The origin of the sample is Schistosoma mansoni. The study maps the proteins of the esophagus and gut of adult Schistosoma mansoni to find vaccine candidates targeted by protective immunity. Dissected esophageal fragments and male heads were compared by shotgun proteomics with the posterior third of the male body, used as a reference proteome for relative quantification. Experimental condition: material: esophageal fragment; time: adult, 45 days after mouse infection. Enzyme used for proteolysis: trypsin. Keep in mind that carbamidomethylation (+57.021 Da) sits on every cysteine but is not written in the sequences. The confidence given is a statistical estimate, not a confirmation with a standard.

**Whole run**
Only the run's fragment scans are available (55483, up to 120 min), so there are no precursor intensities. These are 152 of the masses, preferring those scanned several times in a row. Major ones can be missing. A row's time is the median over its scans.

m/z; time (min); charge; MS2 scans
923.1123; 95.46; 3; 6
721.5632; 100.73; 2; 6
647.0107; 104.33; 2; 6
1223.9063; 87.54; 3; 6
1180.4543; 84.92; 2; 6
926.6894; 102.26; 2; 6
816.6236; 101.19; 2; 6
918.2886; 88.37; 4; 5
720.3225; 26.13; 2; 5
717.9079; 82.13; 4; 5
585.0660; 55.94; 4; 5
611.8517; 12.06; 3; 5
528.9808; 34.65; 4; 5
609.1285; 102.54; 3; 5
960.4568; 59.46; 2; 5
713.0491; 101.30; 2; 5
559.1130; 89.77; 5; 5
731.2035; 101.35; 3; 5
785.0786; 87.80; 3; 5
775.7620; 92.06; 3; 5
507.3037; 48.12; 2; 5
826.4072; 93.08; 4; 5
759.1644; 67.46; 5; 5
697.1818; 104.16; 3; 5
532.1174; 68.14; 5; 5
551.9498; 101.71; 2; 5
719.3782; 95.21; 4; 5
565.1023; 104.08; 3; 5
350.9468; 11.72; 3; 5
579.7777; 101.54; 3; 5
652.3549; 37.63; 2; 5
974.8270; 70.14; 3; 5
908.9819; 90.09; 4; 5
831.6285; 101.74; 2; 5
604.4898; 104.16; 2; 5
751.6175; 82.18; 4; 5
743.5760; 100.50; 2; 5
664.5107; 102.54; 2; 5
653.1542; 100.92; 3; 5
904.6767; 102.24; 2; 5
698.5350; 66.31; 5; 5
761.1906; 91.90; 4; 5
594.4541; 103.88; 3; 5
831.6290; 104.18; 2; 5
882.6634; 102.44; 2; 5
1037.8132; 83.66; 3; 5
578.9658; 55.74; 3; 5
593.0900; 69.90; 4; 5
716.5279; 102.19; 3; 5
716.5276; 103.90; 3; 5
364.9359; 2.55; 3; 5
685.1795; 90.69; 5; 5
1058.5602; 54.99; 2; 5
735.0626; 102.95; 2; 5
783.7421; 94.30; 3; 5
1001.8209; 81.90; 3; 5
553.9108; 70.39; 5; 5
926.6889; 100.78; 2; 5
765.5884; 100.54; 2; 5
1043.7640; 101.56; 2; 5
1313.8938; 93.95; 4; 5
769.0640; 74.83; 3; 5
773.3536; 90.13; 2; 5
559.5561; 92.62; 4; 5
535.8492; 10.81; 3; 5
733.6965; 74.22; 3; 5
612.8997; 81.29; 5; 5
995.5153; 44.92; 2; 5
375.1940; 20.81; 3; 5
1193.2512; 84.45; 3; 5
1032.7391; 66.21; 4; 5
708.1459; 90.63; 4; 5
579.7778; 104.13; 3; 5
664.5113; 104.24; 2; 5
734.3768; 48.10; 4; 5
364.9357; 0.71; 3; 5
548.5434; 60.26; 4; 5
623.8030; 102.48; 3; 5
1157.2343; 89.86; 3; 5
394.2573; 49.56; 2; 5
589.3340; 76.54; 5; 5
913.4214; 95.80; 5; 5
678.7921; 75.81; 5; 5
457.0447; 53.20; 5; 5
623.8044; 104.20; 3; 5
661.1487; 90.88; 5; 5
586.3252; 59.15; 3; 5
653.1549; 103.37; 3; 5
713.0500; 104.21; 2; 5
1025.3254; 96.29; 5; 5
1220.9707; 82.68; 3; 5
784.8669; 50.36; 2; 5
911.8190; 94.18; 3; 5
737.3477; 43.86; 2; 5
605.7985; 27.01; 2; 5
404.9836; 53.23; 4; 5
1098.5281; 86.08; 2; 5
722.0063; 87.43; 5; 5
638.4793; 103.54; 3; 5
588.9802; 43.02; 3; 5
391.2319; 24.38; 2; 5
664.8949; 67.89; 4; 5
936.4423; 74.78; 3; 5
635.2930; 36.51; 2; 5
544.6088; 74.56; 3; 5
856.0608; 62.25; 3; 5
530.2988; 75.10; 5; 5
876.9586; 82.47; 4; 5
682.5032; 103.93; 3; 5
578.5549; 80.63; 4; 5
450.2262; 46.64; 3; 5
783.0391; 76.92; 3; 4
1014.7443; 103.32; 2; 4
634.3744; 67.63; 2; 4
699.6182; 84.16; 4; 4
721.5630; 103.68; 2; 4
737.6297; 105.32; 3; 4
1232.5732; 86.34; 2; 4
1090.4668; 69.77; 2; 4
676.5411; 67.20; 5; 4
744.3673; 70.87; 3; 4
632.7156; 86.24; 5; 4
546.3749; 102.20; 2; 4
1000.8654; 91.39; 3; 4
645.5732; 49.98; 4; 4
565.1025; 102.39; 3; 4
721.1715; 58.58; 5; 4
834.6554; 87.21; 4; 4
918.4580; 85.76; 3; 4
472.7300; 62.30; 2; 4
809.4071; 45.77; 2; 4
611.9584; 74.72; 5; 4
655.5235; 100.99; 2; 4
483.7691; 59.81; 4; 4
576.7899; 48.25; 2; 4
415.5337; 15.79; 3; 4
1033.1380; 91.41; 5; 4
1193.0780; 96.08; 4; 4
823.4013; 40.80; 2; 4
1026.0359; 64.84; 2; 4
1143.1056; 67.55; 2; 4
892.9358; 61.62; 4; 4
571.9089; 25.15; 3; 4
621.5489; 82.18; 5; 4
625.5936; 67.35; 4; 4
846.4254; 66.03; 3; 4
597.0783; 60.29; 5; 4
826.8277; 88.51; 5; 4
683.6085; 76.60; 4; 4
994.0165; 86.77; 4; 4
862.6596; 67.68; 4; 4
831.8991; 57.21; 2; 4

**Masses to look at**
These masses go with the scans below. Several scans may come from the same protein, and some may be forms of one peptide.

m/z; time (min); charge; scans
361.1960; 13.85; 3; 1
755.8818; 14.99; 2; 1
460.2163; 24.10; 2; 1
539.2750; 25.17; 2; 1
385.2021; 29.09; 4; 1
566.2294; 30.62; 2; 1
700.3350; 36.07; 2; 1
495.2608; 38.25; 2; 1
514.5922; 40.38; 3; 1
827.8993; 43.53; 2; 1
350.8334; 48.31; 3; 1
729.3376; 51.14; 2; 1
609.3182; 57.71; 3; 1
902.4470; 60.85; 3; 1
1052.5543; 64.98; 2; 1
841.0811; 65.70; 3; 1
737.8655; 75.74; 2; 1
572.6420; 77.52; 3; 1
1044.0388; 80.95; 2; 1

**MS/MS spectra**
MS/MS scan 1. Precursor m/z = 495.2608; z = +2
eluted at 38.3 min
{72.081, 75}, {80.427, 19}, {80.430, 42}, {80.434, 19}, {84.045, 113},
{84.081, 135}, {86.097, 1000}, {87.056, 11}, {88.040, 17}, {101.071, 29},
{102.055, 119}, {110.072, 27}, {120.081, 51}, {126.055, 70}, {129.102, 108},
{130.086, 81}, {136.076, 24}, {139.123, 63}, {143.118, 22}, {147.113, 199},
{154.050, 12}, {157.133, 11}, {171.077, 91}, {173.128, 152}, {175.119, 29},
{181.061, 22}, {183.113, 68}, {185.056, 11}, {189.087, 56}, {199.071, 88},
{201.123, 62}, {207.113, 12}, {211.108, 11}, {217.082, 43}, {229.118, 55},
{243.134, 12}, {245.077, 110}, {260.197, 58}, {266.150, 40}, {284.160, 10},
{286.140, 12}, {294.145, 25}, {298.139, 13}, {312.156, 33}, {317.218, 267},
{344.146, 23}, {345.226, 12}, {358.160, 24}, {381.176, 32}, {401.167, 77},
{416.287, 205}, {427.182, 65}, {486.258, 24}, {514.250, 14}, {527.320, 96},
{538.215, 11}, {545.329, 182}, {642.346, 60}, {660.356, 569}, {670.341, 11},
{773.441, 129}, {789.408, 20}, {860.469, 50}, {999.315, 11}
Ion assignments: 147.113 (y1+ +K); 260.197 (y2+ +L); 317.218 (y3+ +G); 416.287 (y4+ +V); 545.329 (y5+ +E); 660.356 (y6+ +D); 773.441 (y7+ +L); 860.469 (y8+ +S); 217.082 (b2+ +ES); 129.102 (y1-H2O+); 130.086 (y1-NH3+); 527.320 (y5-H2O+); 642.346 (y6-H2O+); 199.071 (b2-H2O+); 312.156 (b3-H2O+); 427.182 (b4-H2O+); 102.055 (a1+); 189.087 (a2+); 486.258 (parent-H2O++); 173.128 (int. SL-CO); 183.113 (int. SL-H2O); 201.123 (int. SL); 229.118 (int. LD); 245.077 (int. DE); 286.140 (int. EVG); 344.146 (int. DEV); 358.160 (int. LDE); 401.167 (int. DEVG); 72.081 (imm(V)); 84.045 (imm(E-H2O)); 84.081 (imm(K-NH3)); 86.097 (imm(L/I)); 88.040 (imm(D))
Call: ESLDEVGLK, firm, 99%
Source protein: threonine--tRNA ligase (A0A5K4F761)

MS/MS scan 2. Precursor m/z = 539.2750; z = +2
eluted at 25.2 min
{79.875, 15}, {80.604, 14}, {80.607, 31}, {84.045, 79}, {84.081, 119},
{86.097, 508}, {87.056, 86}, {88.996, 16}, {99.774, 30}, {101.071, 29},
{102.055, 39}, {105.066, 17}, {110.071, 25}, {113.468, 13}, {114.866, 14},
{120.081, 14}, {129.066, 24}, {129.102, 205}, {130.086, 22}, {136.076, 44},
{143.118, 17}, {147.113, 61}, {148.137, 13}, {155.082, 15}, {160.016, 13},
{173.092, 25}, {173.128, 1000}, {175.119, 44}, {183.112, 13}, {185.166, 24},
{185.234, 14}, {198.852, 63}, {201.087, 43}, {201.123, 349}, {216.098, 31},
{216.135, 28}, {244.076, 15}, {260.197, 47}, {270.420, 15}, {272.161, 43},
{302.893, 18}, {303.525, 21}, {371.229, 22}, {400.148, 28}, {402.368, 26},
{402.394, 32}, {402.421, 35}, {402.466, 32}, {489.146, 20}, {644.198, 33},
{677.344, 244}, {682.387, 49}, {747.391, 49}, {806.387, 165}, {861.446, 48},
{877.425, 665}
Ion assignments: 147.113 (y1+ +K); 260.197 (y2+ +L); 677.344 (y6+); 806.387 (y7+ +E); 877.425 (y8+ +A); 201.123 (b2+ +SL); 272.161 (b3+ +A); 129.102 (y1-H2O+); 130.086 (y1-NH3+); 371.229 (y3-H2O+); 183.112 (b2-H2O+); 173.128 (a2+); 173.092 (int. AE-CO); 201.087 (int. AE); 84.045 (imm(E-H2O)); 84.081 (imm(K-NH3)); 86.097 (imm(L/I)); 87.056 (imm(N)); 102.055 (imm(E))
Call: SLAESNSELK, firm, 99%
Source protein: YTH domain-containing protein (G4VB52)

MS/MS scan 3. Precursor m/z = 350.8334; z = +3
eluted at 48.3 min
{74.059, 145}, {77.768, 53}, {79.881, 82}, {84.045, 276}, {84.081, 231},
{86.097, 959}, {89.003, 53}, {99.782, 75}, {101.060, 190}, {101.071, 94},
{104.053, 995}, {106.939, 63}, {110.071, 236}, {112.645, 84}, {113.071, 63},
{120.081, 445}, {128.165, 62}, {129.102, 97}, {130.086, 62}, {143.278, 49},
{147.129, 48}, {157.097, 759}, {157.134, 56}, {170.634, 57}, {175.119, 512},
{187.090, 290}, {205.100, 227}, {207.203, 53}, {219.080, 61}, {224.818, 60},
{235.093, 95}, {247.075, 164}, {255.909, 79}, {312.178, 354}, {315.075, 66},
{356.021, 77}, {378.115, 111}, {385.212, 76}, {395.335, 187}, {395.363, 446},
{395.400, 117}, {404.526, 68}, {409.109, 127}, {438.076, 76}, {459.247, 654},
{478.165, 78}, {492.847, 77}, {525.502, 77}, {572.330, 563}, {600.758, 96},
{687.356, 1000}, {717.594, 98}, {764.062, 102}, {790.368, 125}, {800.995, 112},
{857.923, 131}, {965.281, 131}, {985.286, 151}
Ion assignments: 175.119 (y1+ +R); 312.178 (y2+ +H); 459.247 (y3+ +F); 572.330 (y4+ +L); 687.356 (y5+ +D); 74.059 (a1+); 205.100 (a2+); 219.080 (int. MD-CO); 247.075 (int. MD); 378.115 (int. MMD); 86.097 (imm(L/I)); 104.053 (imm(M)); 110.071 (imm(H)); 120.081 (imm(F))
Call: TMMDLFHR, good, 90%
Source protein: long-chain-fatty-acid--CoA ligase (A0A3Q0KTA1)

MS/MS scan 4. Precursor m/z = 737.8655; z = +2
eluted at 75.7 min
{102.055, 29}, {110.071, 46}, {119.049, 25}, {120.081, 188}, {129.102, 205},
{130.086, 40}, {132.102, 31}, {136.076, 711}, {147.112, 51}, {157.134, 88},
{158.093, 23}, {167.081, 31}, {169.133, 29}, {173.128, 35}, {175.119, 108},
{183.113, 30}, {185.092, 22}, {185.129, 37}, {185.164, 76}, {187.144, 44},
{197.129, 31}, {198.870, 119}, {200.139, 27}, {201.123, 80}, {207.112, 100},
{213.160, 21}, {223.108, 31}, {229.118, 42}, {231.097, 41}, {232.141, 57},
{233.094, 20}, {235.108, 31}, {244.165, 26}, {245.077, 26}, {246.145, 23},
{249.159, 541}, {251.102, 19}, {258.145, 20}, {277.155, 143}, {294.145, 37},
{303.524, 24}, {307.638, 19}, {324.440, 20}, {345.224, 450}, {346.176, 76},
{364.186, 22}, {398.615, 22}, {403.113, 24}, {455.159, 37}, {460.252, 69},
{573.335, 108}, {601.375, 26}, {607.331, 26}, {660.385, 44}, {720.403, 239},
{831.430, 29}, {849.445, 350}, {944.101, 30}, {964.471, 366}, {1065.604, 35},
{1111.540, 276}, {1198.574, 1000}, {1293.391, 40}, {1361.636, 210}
Ion assignments: 175.119 (y1+ +R); 232.141 (y2+ +G); 345.224 (y3+ +L); 460.252 (y4+ +D); 573.335 (y5+ +L); 720.403 (y6+ +F); 849.445 (y7+ +E); 964.471 (y8+ +D); 1111.540 (y9+ +F); 1198.574 (y10+ +S); 1361.636 (y11+ +Y); 277.155 (b2+ +IY); 364.186 (b3+ +S); 158.093 (y1-NH3+); 831.430 (y7-H2O+); 346.176 (b3-H2O+); 249.159 (a2+); 201.123 (int. LD-CO); 207.112 (int. SF-CO); 223.108 (int. YS-CO); 229.118 (int. LD); 235.108 (int. SF); 245.077 (int. DE); 251.102 (int. YS); 102.055 (imm(E)); 120.081 (imm(F)); 136.076 (imm(Y))
Call: IYSFDEFLDLGR, firm, 99%
Source protein: long-chain-fatty-acid--CoA ligase (A0A3Q0KTA1)

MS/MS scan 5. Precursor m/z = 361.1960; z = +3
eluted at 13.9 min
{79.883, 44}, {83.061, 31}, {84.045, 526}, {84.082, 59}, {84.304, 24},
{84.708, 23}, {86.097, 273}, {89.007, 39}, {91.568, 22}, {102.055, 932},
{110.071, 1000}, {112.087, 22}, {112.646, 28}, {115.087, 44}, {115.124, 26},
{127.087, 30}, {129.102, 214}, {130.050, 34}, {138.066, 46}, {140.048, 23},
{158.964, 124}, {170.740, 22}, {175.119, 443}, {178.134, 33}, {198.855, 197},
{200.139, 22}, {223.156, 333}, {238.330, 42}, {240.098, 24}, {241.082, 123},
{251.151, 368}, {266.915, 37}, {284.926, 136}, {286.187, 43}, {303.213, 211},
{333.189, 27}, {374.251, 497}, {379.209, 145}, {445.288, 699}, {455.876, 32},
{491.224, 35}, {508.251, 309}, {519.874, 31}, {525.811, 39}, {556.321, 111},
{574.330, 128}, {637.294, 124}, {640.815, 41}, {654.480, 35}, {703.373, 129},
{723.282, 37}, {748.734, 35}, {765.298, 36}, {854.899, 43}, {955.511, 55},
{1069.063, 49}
Ion assignments: 175.119 (y1+ +R); 303.213 (y2+ +K); 374.251 (y3+ +A); 445.288 (y4+ +A); 574.330 (y5+ +E); 703.373 (y6+ +E); 251.151 (b2+ +HI); 379.209 (b3+ +Q); 508.251 (b4+ +E); 637.294 (b5+ +E); 286.187 (y2-NH3+); 556.321 (y5-H2O+); 491.224 (b4-NH3+); 223.156 (a2+); 200.139 (int. AK); 84.045 (imm(E-H2O)); 84.082 (imm(K-NH3)); 86.097 (imm(L/I)); 102.055 (imm(E)); 110.071 (imm(H)); 112.087 (imm(R-NH3))
Call: HIQEEAAKR, firm, 99%
Source protein: threonine--tRNA ligase (A0A5K4F761)

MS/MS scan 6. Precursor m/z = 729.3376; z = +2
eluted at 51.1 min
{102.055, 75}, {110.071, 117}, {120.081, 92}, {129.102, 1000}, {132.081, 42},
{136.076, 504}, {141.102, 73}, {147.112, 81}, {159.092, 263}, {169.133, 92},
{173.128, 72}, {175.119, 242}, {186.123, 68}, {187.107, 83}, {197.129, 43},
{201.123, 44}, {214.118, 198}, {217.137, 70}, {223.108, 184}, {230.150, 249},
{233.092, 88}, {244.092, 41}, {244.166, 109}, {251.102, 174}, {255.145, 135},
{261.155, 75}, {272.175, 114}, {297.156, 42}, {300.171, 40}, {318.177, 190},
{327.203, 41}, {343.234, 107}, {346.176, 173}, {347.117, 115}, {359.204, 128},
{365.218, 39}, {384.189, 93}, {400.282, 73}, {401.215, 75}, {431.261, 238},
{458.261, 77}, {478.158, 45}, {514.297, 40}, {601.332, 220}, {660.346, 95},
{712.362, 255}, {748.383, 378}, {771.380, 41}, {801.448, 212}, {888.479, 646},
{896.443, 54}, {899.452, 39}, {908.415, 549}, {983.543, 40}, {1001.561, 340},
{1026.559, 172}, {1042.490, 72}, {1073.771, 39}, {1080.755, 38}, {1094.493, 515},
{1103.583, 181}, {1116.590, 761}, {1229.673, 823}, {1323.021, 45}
Ion assignments: 147.112 (y1+ +K); 261.155 (y2+ +N); 318.177 (y3+ +G); 431.261 (y4+ +L); 748.383 (y7+ +STE); 908.415 (y8+ +C); 1094.493 (y9+ +W); 251.102 (b2+ +YS); 129.102 (y1-H2O+); 233.092 (b2-H2O+); 346.176 (b3-H2O+); 223.108 (a2+); 478.158 (int. CSTE); 102.055 (imm(E)); 136.076 (imm(Y)); 159.092 (imm(W))
Call: YSIWCSTELGNK, firm, 99%
Source protein: YTH domain-containing protein (G4VB52)
Further peaks fit a co-eluting peptide: TKIDLSSLSLPER [z=2] - 175.119 (y1+); 230.150 (b2+); 343.234 (b3+); 401.215 (y3+); 458.261 (b4+); 514.297 (y4+); 601.332 (y5+); 801.448 (y7+); 888.479 (y8+); 1001.561 (y9+); 1116.590 (y10+); 1229.673 (y11+)

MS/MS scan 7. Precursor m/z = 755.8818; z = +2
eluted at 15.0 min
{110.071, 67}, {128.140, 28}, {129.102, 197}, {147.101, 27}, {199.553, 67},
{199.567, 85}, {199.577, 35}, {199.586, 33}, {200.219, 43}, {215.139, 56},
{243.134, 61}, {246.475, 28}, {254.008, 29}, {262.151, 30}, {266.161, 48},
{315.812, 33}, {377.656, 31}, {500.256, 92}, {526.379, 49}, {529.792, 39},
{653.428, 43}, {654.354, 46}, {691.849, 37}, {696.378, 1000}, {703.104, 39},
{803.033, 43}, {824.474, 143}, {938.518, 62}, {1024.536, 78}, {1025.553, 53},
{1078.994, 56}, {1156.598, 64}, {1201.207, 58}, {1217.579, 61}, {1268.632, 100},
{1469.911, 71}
Ion assignments: 262.151 (y2+ +SR); 500.256 (y4+ +TH); 696.378 (y6+ +PV); 824.474 (y7+ +K); 938.518 (y8+ +N); 1268.632 (y11+ +TND); 243.134 (b2+ +IE); 215.139 (a2+); 110.071 (imm(H))
Call: IETNDNKPVTHSR, firm, 99%
Source protein: YTH domain-containing protein (G4VB52)

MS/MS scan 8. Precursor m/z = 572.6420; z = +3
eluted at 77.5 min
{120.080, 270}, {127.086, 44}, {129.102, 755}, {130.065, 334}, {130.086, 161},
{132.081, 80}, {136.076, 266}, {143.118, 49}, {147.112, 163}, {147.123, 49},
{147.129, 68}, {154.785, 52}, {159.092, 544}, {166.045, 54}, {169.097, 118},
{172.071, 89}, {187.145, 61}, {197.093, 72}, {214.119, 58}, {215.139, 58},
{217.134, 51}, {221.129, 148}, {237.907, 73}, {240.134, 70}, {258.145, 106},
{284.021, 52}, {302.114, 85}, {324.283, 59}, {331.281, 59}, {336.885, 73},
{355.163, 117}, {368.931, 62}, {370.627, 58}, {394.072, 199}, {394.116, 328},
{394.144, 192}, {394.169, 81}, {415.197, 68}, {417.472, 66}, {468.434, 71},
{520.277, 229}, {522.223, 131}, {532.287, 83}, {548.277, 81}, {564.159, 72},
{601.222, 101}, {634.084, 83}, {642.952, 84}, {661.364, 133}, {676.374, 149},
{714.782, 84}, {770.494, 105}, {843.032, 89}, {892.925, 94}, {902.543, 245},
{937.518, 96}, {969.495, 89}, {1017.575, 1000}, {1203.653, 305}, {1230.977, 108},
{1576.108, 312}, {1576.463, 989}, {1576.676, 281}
Ion assignments: 147.112 (y1+ +K); 520.277 (y4+ +PFE); 676.374 (y5+ +R); 902.543 (y7+ +LL); 1017.575 (y8+ +D); 1203.653 (y9+ +W); 214.119 (b2+ +VN); 129.102 (y1-H2O+); 130.086 (y1-NH3+); 258.145 (y2-H2O+); 197.093 (b2-NH3+); 415.197 (int. LWD); 120.080 (imm(F)); 159.092 (imm(W))
Call: VNGELWDLLRPFEK, firm, 99%
Source protein: threonine--tRNA ligase (A0A5K4F761)

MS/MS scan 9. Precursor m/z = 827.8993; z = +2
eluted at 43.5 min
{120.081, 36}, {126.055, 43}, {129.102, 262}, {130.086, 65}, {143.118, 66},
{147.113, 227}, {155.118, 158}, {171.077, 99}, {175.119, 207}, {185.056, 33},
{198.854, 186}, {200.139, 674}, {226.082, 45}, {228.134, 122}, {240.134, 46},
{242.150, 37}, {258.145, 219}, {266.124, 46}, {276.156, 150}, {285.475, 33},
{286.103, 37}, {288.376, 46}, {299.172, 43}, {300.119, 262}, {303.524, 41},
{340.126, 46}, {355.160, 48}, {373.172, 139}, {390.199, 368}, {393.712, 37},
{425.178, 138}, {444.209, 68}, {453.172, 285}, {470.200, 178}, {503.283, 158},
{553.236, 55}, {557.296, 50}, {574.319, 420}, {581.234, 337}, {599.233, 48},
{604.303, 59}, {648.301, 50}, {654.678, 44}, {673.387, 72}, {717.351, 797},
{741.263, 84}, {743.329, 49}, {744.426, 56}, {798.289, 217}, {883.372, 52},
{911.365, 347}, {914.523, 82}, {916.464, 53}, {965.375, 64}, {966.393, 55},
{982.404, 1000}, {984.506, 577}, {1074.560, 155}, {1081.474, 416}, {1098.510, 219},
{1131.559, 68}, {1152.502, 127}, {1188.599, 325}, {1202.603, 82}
Ion assignments: 147.113 (y1+ +K); 276.156 (y2+ +E); 390.199 (y3+ +N); 503.283 (y4+ +L); 574.319 (y5+ +A); 673.387 (y6+ +V); 744.426 (y7+ +A); 914.523 (y9+ +GL); 1074.560 (y10+ +C); 1202.603 (y11+ +Q); 453.172 (b4+); 581.234 (b5+ +Q); 741.263 (b6+ +C); 798.289 (b7+ +G); 911.365 (b8+ +L); 982.404 (b9+ +A); 1081.474 (b10+ +V); 1152.502 (b11+ +A); 129.102 (y1-H2O+); 130.086 (y1-NH3+); 258.145 (y2-H2O+); 373.172 (y3-NH3+); 557.296 (y5-NH3+); 965.375 (b9-NH3+); 883.372 (a8+); 200.139 (int. LN-CO); 228.134 (int. LN); 242.150 (int. GLA); 266.124 (int. HQ); 299.172 (int. ALN)
Call: (carb)-ASNHQCGLAVALNEK, fair, 80%
Source protein: threonine--tRNA ligase (A0A5K4F761), if the peptide is right

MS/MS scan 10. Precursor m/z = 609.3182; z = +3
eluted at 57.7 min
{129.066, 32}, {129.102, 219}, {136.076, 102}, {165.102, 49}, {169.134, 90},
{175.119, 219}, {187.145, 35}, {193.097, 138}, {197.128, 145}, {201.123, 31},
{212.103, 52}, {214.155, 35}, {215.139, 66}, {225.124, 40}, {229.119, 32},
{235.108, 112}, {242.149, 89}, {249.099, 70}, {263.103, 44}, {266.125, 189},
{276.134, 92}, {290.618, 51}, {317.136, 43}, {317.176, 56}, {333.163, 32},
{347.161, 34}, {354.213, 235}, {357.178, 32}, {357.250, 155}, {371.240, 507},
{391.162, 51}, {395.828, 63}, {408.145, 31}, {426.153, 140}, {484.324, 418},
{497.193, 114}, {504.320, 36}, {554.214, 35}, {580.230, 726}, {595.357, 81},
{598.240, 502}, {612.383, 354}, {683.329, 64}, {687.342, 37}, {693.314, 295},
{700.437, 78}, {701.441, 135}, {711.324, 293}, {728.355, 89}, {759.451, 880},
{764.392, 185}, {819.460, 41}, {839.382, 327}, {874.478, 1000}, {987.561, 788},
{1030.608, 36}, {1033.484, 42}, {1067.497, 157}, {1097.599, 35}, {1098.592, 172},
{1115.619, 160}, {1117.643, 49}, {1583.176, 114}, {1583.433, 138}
Ion assignments: 175.119 (y1+ +R); 371.240 (y3+ +PV); 484.324 (y4+ +L); 612.383 (y5+ +Q); 759.451 (y6+ +F); 874.478 (y7+ +D); 987.561 (y8+ +L); 1115.619 (y9+ +Q); 266.125 (b2+ +HQ); 426.153 (b3+ +C); 497.193 (b4+ +A); 249.099 (b4++); 598.240 (b5+ +T); 711.324 (b6+ +I); 839.382 (b7+ +Q); 1067.497 (b9+ +LD); 728.355 (b12++ +FQL); 354.213 (y3-NH3+); 595.357 (y5-NH3+); 1098.592 (y9-NH3+); 408.145 (b3-H2O+); 580.230 (b5-H2O+); 290.618 (b5-H2O++); 693.314 (b6-H2O+); 347.161 (b6-H2O++); 683.329 (a6+); 169.134 (int. PV-CO); 187.145 (int. TI-CO); 197.128 (int. PV); 201.123 (int. LD-CO); 214.155 (int. IQ-CO); 215.139 (int. TI); 229.119 (int. LD); 235.108 (int. DF-CO); 242.149 (int. IQ); 263.103 (int. DF); 276.134 (int. FQ); 357.178 (int. QLD); 391.162 (int. DFQ)
Call: HQCATIQLDFQLPVR, firm, 99%
Source protein: threonine--tRNA ligase (A0A5K4F761)

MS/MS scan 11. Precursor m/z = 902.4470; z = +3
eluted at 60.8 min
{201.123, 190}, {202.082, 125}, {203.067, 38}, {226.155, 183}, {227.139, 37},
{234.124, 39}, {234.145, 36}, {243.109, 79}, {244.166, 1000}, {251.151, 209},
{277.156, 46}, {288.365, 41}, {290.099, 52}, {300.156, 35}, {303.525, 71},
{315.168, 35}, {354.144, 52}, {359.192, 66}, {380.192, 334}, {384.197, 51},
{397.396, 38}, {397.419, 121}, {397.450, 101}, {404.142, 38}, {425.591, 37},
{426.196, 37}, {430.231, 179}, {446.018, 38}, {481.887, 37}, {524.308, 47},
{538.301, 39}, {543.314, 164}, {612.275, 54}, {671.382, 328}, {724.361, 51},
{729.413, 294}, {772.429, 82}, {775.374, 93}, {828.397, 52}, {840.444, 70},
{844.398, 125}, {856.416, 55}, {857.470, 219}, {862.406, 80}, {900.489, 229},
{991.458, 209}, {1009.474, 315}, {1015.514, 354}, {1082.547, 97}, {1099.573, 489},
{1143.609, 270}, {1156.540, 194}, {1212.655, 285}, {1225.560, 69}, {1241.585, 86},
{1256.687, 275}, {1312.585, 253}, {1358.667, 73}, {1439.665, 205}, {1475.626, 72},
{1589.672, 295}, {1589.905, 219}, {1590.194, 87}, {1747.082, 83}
Ion assignments: 244.166 (y2+ +PK); 359.192 (y3+ +D); 430.231 (y4+ +A); 543.314 (y5+ +I); 729.413 (y7+ +SV); 857.470 (y8+ +Q); 1099.573 (y10+ +NQ); 1212.655 (y11+ +L); 251.151 (b2+ +IH); 380.192 (b3+ +E); 775.374 (b8+); 862.406 (b9+ +S); 1009.474 (b10+ +F); 1156.540 (b11+ +F); 226.155 (y2-H2O+); 227.139 (y2-NH3+); 840.444 (y8-NH3+); 1082.547 (y10-NH3+); 844.398 (b9-H2O+); 991.458 (b10-H2O+); 1225.560 (b12-H2O+); 1312.585 (b13-H2O+); 202.082 (int. GGS); 243.109 (int. NQ); 277.156 (int. YL); 300.156 (int. IAD); 315.168 (int. QSV)
Call: IHEPSPGGSFFSSYLNQQSVIADPK, firm, 99%
Source protein: long-chain-fatty-acid--CoA ligase (A0A3Q0KTA1)

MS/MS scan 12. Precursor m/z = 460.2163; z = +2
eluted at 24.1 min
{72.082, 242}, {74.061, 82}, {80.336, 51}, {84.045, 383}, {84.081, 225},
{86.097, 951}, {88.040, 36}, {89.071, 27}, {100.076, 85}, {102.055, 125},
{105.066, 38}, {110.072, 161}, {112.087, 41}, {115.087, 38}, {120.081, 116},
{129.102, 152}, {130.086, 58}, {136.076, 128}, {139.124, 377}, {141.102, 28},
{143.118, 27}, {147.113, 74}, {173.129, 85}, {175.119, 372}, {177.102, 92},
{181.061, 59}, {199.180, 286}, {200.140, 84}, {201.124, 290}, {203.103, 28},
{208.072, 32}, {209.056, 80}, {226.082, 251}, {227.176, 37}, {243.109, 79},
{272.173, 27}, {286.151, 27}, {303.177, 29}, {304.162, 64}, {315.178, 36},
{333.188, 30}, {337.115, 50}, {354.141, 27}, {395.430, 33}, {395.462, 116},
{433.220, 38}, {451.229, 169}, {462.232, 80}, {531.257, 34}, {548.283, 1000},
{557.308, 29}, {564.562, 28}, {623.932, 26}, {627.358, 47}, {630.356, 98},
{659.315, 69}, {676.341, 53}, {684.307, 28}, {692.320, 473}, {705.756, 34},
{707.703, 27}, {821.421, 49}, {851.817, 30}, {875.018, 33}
Ion assignments: 175.119 (y1+ +R); 304.162 (y2+ +E); 451.229 (y3+ +F); 548.283 (y4+ +P); 676.341 (y5+ +Q); 286.151 (y2-H2O+); 433.220 (y3-H2O+); 531.257 (y4-NH3+); 659.315 (y5-NH3+); 226.082 (b2-H2O+); 354.141 (b3-H2O+); 102.055 (a1+); 84.045 (imm(E-H2O)); 112.087 (imm(R-NH3)); 120.081 (imm(F))
Call: ENQPFER, firm, 99%
Source protein: threonine--tRNA ligase (A0A5K4F761)

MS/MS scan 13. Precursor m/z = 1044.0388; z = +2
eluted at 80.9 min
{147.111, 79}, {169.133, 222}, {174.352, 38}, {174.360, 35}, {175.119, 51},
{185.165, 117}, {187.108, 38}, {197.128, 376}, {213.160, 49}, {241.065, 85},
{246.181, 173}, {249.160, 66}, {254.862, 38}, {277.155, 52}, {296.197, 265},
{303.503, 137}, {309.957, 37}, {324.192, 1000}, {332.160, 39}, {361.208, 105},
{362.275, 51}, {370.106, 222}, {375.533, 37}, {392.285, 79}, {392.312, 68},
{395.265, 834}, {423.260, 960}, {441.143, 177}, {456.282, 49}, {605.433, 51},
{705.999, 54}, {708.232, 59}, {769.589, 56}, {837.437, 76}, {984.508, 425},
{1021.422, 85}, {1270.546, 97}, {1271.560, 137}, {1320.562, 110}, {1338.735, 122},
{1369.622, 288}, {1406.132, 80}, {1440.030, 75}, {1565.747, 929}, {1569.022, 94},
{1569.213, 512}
Ion assignments: 147.111 (y1+ +K); 246.181 (y2+ +V); 361.208 (y3+ +D); 837.437 (y7+); 1270.546 (y11+); 1369.622 (y12+ +V); 1565.747 (y14+ +PV); 324.192 (b3+ +(pyro)-QVL); 423.260 (b4+ +V); 456.282 (y4-H2O+); 296.197 (a3+); 395.265 (a4+); 169.133 (int. VP-CO); 185.165 (int. VL-CO); 187.108 (int. VS); 197.128 (int. VP); 213.160 (int. VL); 1271.560 (y11+ 13C)
Call: (pyro)-QVLVVPVVSACDEYAIDVK, firm, 99%
Source protein: threonine--tRNA ligase (A0A5K4F761)

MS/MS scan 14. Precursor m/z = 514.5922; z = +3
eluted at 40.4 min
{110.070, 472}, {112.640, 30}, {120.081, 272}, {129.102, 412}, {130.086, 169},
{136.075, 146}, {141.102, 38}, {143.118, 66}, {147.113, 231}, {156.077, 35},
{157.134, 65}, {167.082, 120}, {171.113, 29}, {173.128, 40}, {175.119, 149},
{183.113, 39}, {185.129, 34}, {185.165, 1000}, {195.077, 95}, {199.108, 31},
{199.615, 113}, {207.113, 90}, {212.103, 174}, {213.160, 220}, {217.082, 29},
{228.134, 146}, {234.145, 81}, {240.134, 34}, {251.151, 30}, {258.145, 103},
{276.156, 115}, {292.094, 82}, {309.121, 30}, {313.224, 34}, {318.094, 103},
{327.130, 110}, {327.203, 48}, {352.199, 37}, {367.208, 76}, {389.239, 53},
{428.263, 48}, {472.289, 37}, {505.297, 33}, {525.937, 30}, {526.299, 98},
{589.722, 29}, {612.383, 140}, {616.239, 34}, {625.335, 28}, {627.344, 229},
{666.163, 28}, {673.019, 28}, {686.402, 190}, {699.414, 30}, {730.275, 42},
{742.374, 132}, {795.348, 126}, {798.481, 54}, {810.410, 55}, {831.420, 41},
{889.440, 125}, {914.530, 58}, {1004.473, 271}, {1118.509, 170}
Ion assignments: 147.113 (y1+ +K); 276.156 (y2+ +E); 389.239 (y3+ +I); 526.299 (y4+ +H); 627.344 (y5+ +T); 742.374 (y6+ +D); 889.440 (y7+ +F); 1004.473 (y8+ +D); 1118.509 (y9+ +N); 213.160 (b2+ +VI); 327.203 (b3+ +N); 129.102 (y1-H2O+); 130.086 (y1-NH3+); 258.145 (y2-H2O+); 185.165 (a2+); 212.103 (int. NP); 217.082 (int. DT); 228.134 (int. IN); 251.151 (int. HI); 327.130 (int. PND); 352.199 (int. THI); 110.070 (imm(H)); 120.081 (imm(F))
Call: VINPNDFDTHIEK, firm, 99%
Source protein: YTH domain-containing protein (G4VB52)

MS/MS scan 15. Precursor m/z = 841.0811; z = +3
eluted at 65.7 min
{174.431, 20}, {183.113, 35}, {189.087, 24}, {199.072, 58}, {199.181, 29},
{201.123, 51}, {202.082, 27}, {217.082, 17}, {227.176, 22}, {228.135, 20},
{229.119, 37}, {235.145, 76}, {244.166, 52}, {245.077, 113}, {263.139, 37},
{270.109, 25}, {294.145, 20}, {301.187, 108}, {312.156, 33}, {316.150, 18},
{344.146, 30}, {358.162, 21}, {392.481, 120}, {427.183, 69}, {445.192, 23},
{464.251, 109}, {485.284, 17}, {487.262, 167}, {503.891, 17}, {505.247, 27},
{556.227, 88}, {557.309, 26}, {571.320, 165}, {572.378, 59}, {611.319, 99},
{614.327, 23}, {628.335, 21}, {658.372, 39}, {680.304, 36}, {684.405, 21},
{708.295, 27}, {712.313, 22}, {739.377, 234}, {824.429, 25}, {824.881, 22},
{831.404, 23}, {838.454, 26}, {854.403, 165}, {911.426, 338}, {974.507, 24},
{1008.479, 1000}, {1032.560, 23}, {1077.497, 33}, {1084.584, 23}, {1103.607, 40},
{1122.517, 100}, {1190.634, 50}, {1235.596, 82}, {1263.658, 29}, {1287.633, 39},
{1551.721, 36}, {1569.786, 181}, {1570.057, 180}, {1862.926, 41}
Ion assignments: 244.166 (y2+ +PK); 301.187 (y3+ +G); 464.251 (y4+ +Y); 611.319 (y5+ +F); 739.377 (y7+ +GA); 854.403 (y8+ +D); 911.426 (y9+ +G); 1008.479 (y10+ +P); 1122.517 (y11+ +N); 1235.596 (y12+ +L); 974.507 (y18++); 217.082 (b2+ +ES); 445.192 (b4+ +LD); 831.404 (y15-NH3++); 199.072 (b2-H2O+); 312.156 (b3-H2O+); 427.183 (b4-H2O+); 556.227 (b5-H2O+); 712.313 (b7-H2O+); 189.087 (a2+); 183.113 (int. SL-H2O); 201.123 (int. SL); 228.135 (int. LN); 229.119 (int. LD); 245.077 (int. DE); 270.109 (int. PGD); 316.150 (int. SLD); 344.146 (int. DEV); 358.162 (int. LDE); 485.284 (int. GLKW); 557.309 (int. LKWE)
Call: ESLDEVGLKWELNPGDGAFYGPK, firm, 99%
Source protein: threonine--tRNA ligase (A0A5K4F761)

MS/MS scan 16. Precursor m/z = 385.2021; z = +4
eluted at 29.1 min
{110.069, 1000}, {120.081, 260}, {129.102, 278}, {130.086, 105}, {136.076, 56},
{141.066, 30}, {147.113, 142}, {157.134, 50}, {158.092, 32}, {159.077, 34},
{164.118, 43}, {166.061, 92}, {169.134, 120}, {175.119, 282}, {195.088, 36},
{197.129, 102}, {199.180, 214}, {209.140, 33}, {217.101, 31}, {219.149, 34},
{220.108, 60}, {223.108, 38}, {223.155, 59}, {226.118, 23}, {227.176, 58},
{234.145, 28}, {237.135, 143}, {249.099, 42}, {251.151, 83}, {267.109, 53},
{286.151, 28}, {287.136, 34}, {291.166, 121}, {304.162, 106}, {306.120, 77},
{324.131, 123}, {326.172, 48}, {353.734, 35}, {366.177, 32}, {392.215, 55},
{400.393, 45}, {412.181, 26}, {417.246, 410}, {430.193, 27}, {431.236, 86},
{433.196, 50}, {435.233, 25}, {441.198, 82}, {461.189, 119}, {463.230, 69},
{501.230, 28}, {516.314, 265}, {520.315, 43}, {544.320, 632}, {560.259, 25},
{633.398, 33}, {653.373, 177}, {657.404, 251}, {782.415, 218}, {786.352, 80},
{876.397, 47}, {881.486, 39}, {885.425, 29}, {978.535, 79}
Ion assignments: 175.119 (y1+ +R); 304.162 (y2+ +E); 417.246 (y3+ +I); 516.314 (y4+ +V); 653.373 (y5+ +H); 782.415 (y6+ +E); 881.486 (y7+ +V); 978.535 (y8+ +P); 326.172 (y11++++ +GEH); 237.135 (b2+ +VH); 560.259 (b5+ +GEH); 885.425 (b8+ +PVE); 158.092 (y1-NH3+); 286.151 (y2-H2O+); 287.136 (y2-NH3+); 209.140 (a2+); 169.134 (int. PV-CO); 195.088 (int. HG); 197.129 (int. PV); 249.099 (int. EH-H2O); 267.109 (int. EH); 306.120 (int. HGE-H2O); 324.131 (int. HGE); 366.177 (int. VEH); 461.189 (int. HGEH); 463.230 (int. EHPV); 110.069 (imm(H))
Call: VHGEHPVEHVIER, firm, 99%
Source protein: threonine--tRNA ligase (A0A5K4F761)

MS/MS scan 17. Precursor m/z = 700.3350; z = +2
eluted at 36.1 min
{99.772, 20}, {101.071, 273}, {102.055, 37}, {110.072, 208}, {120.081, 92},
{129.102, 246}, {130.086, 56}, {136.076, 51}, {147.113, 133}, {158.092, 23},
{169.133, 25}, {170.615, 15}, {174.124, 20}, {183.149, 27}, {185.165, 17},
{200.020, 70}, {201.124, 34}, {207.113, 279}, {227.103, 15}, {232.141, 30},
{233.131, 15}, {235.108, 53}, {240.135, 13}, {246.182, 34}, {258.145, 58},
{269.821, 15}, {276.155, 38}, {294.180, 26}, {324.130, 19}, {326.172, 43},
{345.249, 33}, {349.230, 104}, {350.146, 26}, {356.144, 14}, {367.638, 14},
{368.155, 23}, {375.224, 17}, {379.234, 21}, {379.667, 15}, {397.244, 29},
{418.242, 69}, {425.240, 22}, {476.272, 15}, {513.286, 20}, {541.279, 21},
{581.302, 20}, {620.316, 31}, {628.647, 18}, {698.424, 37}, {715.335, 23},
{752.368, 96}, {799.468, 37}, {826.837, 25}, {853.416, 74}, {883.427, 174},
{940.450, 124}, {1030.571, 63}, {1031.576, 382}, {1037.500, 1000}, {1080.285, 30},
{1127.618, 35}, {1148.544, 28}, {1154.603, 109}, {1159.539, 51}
Ion assignments: 232.141 (y2+ +GR); 418.242 (y4+ +SV); 581.302 (y5+ +Y); 752.368 (y7+ +GN); 853.416 (y8+ +T); 940.450 (y9+ +S); 1037.500 (y10+ +P); 235.108 (b2+ +SF); 158.092 (y1-NH3+); 207.113 (a2+); 101.071 (imm(Q)); 120.081 (imm(F)); 136.076 (imm(Y))
Call: SFQPSTGNYSVGR, firm, 99%
Source protein: YTH domain-containing protein (G4VB52)
Further peaks fit a co-eluting peptide: IRDLTVTPEEVK [z=2] - 147.113 (y1+); 246.182 (y2+); 375.224 (y3+); 698.424 (b6+); 799.468 (b7+); 1154.603 (b10+)

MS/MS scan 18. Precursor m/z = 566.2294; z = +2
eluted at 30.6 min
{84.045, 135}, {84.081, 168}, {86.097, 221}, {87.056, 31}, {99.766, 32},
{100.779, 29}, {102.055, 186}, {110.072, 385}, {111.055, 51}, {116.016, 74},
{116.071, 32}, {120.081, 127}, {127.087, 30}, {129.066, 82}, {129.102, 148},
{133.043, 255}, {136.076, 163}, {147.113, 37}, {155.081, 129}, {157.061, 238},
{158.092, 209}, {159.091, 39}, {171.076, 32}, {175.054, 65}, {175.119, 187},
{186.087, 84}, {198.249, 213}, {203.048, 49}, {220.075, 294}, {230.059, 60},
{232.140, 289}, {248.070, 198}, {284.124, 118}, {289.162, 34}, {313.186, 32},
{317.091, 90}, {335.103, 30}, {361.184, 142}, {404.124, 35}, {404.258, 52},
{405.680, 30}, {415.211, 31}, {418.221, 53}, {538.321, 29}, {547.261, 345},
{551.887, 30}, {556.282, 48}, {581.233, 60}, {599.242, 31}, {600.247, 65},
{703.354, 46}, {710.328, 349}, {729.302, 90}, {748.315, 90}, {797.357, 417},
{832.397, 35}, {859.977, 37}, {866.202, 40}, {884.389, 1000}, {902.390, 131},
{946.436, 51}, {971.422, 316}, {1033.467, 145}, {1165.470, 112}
Ion assignments: 175.119 (y1+ +R); 232.140 (y2+ +G); 361.184 (y3+ +E); 547.261 (y4+ +W); 710.328 (y5+ +Y); 797.357 (y6+ +S); 884.389 (y7+ +S); 971.422 (y8+ +S); 248.070 (b2+ +CS); 335.103 (b3+ +S); 158.092 (y1-NH3+); 230.059 (b2-H2O+); 317.091 (b3-H2O+); 404.124 (b4-H2O+); 133.043 (a1+); 220.075 (a2+); 84.045 (imm(E-H2O)); 102.055 (imm(E)); 136.076 (imm(Y)); 159.091 (imm(W))
Call: CSSSYWEGR, firm, 99%
Source protein: threonine--tRNA ligase (A0A5K4F761)

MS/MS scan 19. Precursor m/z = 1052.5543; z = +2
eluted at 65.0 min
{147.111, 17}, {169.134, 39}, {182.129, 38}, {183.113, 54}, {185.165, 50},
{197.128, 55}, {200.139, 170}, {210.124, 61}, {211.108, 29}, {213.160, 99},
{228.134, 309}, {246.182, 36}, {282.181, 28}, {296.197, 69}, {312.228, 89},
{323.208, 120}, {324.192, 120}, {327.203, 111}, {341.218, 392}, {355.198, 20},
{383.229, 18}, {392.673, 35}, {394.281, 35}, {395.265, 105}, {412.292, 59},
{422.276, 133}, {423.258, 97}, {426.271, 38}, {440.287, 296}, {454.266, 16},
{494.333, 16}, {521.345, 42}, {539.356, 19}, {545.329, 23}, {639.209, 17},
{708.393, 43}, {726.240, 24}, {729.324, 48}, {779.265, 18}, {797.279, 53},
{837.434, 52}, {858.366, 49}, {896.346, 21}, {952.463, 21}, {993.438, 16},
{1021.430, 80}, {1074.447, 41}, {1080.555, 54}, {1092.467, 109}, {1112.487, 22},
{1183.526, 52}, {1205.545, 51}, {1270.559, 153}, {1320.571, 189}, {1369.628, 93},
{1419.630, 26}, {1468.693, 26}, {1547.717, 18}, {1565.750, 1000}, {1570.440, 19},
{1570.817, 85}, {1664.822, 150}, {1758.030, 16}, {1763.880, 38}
Against scan 13, the neutral mass is about 17.03 Da heavier. The peaks in common include that scan's y1+, y2+, y7+, y11+, y12+ and y14+. Shifted by that mass: that scan's b3+ to 341.218, b4+ to 440.287.
Ion assignments: 147.111 (y1+ +K); 246.182 (y2+ +V); 545.329 (y5+ +AID); 708.393 (y6+ +Y); 837.434 (y7+ +E); 952.463 (y8+ +D); 1112.487 (y9+ +C); 1183.526 (y10+ +A); 1270.559 (y11+ +S); 1369.628 (y12+ +V); 1468.693 (y13+ +V); 1565.750 (y14+ +P); 1664.822 (y15+ +V); 1763.880 (y16+ +V); 228.134 (b2+ +QV); 341.218 (b3+ +L); 440.287 (b4+ +V); 539.356 (b5+ +V); 210.124 (b2-H2O+); 211.108 (b2-NH3+); 323.208 (b3-H2O+); 324.192 (b3-NH3+); 422.276 (b4-H2O+); 423.258 (b4-NH3+); 521.345 (b5-H2O+); 200.139 (a2+); 412.292 (a4+); 169.134 (int. VP-CO); 185.165 (int. VL-CO); 197.128 (int. VP); 213.160 (int. VL); 296.197 (int. VVP); 312.228 (int. VLV); 383.229 (int. PVVS); 395.265 (int. VVPV); 454.266 (int. PVVSA)
Call: QVLVVPVVSACDEYAIDVK, firm, 99%
Source protein: threonine--tRNA ligase (A0A5K4F761)

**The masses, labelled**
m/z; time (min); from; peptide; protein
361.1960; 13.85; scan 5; HIQEEAAKR; threonine--tRNA ligase (A0A5K4F761)
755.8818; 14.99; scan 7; IETNDNKPVTHSR; YTH domain-containing protein (G4VB52)
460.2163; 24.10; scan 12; ENQPFER; threonine--tRNA ligase (A0A5K4F761)
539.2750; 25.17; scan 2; SLAESNSELK; YTH domain-containing protein (G4VB52)
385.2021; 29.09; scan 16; VHGEHPVEHVIER; threonine--tRNA ligase (A0A5K4F761)
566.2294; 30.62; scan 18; CSSSYWEGR; threonine--tRNA ligase (A0A5K4F761)
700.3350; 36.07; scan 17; SFQPSTGNYSVGR; YTH domain-containing protein (G4VB52)
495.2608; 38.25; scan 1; ESLDEVGLK; threonine--tRNA ligase (A0A5K4F761)
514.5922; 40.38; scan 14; VINPNDFDTHIEK; YTH domain-containing protein (G4VB52)
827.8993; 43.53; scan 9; (carb)-ASNHQCGLAVALNEK (uncertain); threonine--tRNA ligase (A0A5K4F761), if the peptide is right
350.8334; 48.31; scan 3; TMMDLFHR; long-chain-fatty-acid--CoA ligase (A0A3Q0KTA1)
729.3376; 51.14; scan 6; YSIWCSTELGNK; YTH domain-containing protein (G4VB52)
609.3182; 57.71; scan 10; HQCATIQLDFQLPVR; threonine--tRNA ligase (A0A5K4F761)
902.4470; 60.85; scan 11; IHEPSPGGSFFSSYLNQQSVIADPK; long-chain-fatty-acid--CoA ligase (A0A3Q0KTA1)
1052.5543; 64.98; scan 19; QVLVVPVVSACDEYAIDVK; threonine--tRNA ligase (A0A5K4F761)
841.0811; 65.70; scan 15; ESLDEVGLKWELNPGDGAFYGPK; threonine--tRNA ligase (A0A5K4F761)
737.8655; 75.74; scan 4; IYSFDEFLDLGR; long-chain-fatty-acid--CoA ligase (A0A3Q0KTA1)
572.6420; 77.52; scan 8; VNGELWDLLRPFEK; threonine--tRNA ligase (A0A5K4F761)
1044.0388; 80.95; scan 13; (pyro)-QVLVVPVVSACDEYAIDVK; threonine--tRNA ligase (A0A5K4F761)

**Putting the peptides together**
- Scans 1, 5, 8, 10, 12, 13, 15, 16, 18 and 19: 9 peptides of threonine--tRNA ligase (A0A5K4F761). These scans cover residues 90-103, 183-189, 251-259, 284-292, 492-514, 527-541, 622-640 and 697-709 of its 725 residues. Scan 9 may belong here too.
- Scans 2, 6, 7, 14 and 17: 5 peptides of YTH domain-containing protein (G4VB52). These scans cover residues 461-473, 505-514, 554-566, 586-597 and 672-684 of its 736 residues.
- Scans 3, 4 and 11: 3 peptides of long-chain-fatty-acid--CoA ligase (A0A3Q0KTA1). These scans cover residues 17-41, 61-68 and 214-225 of its 697 residues.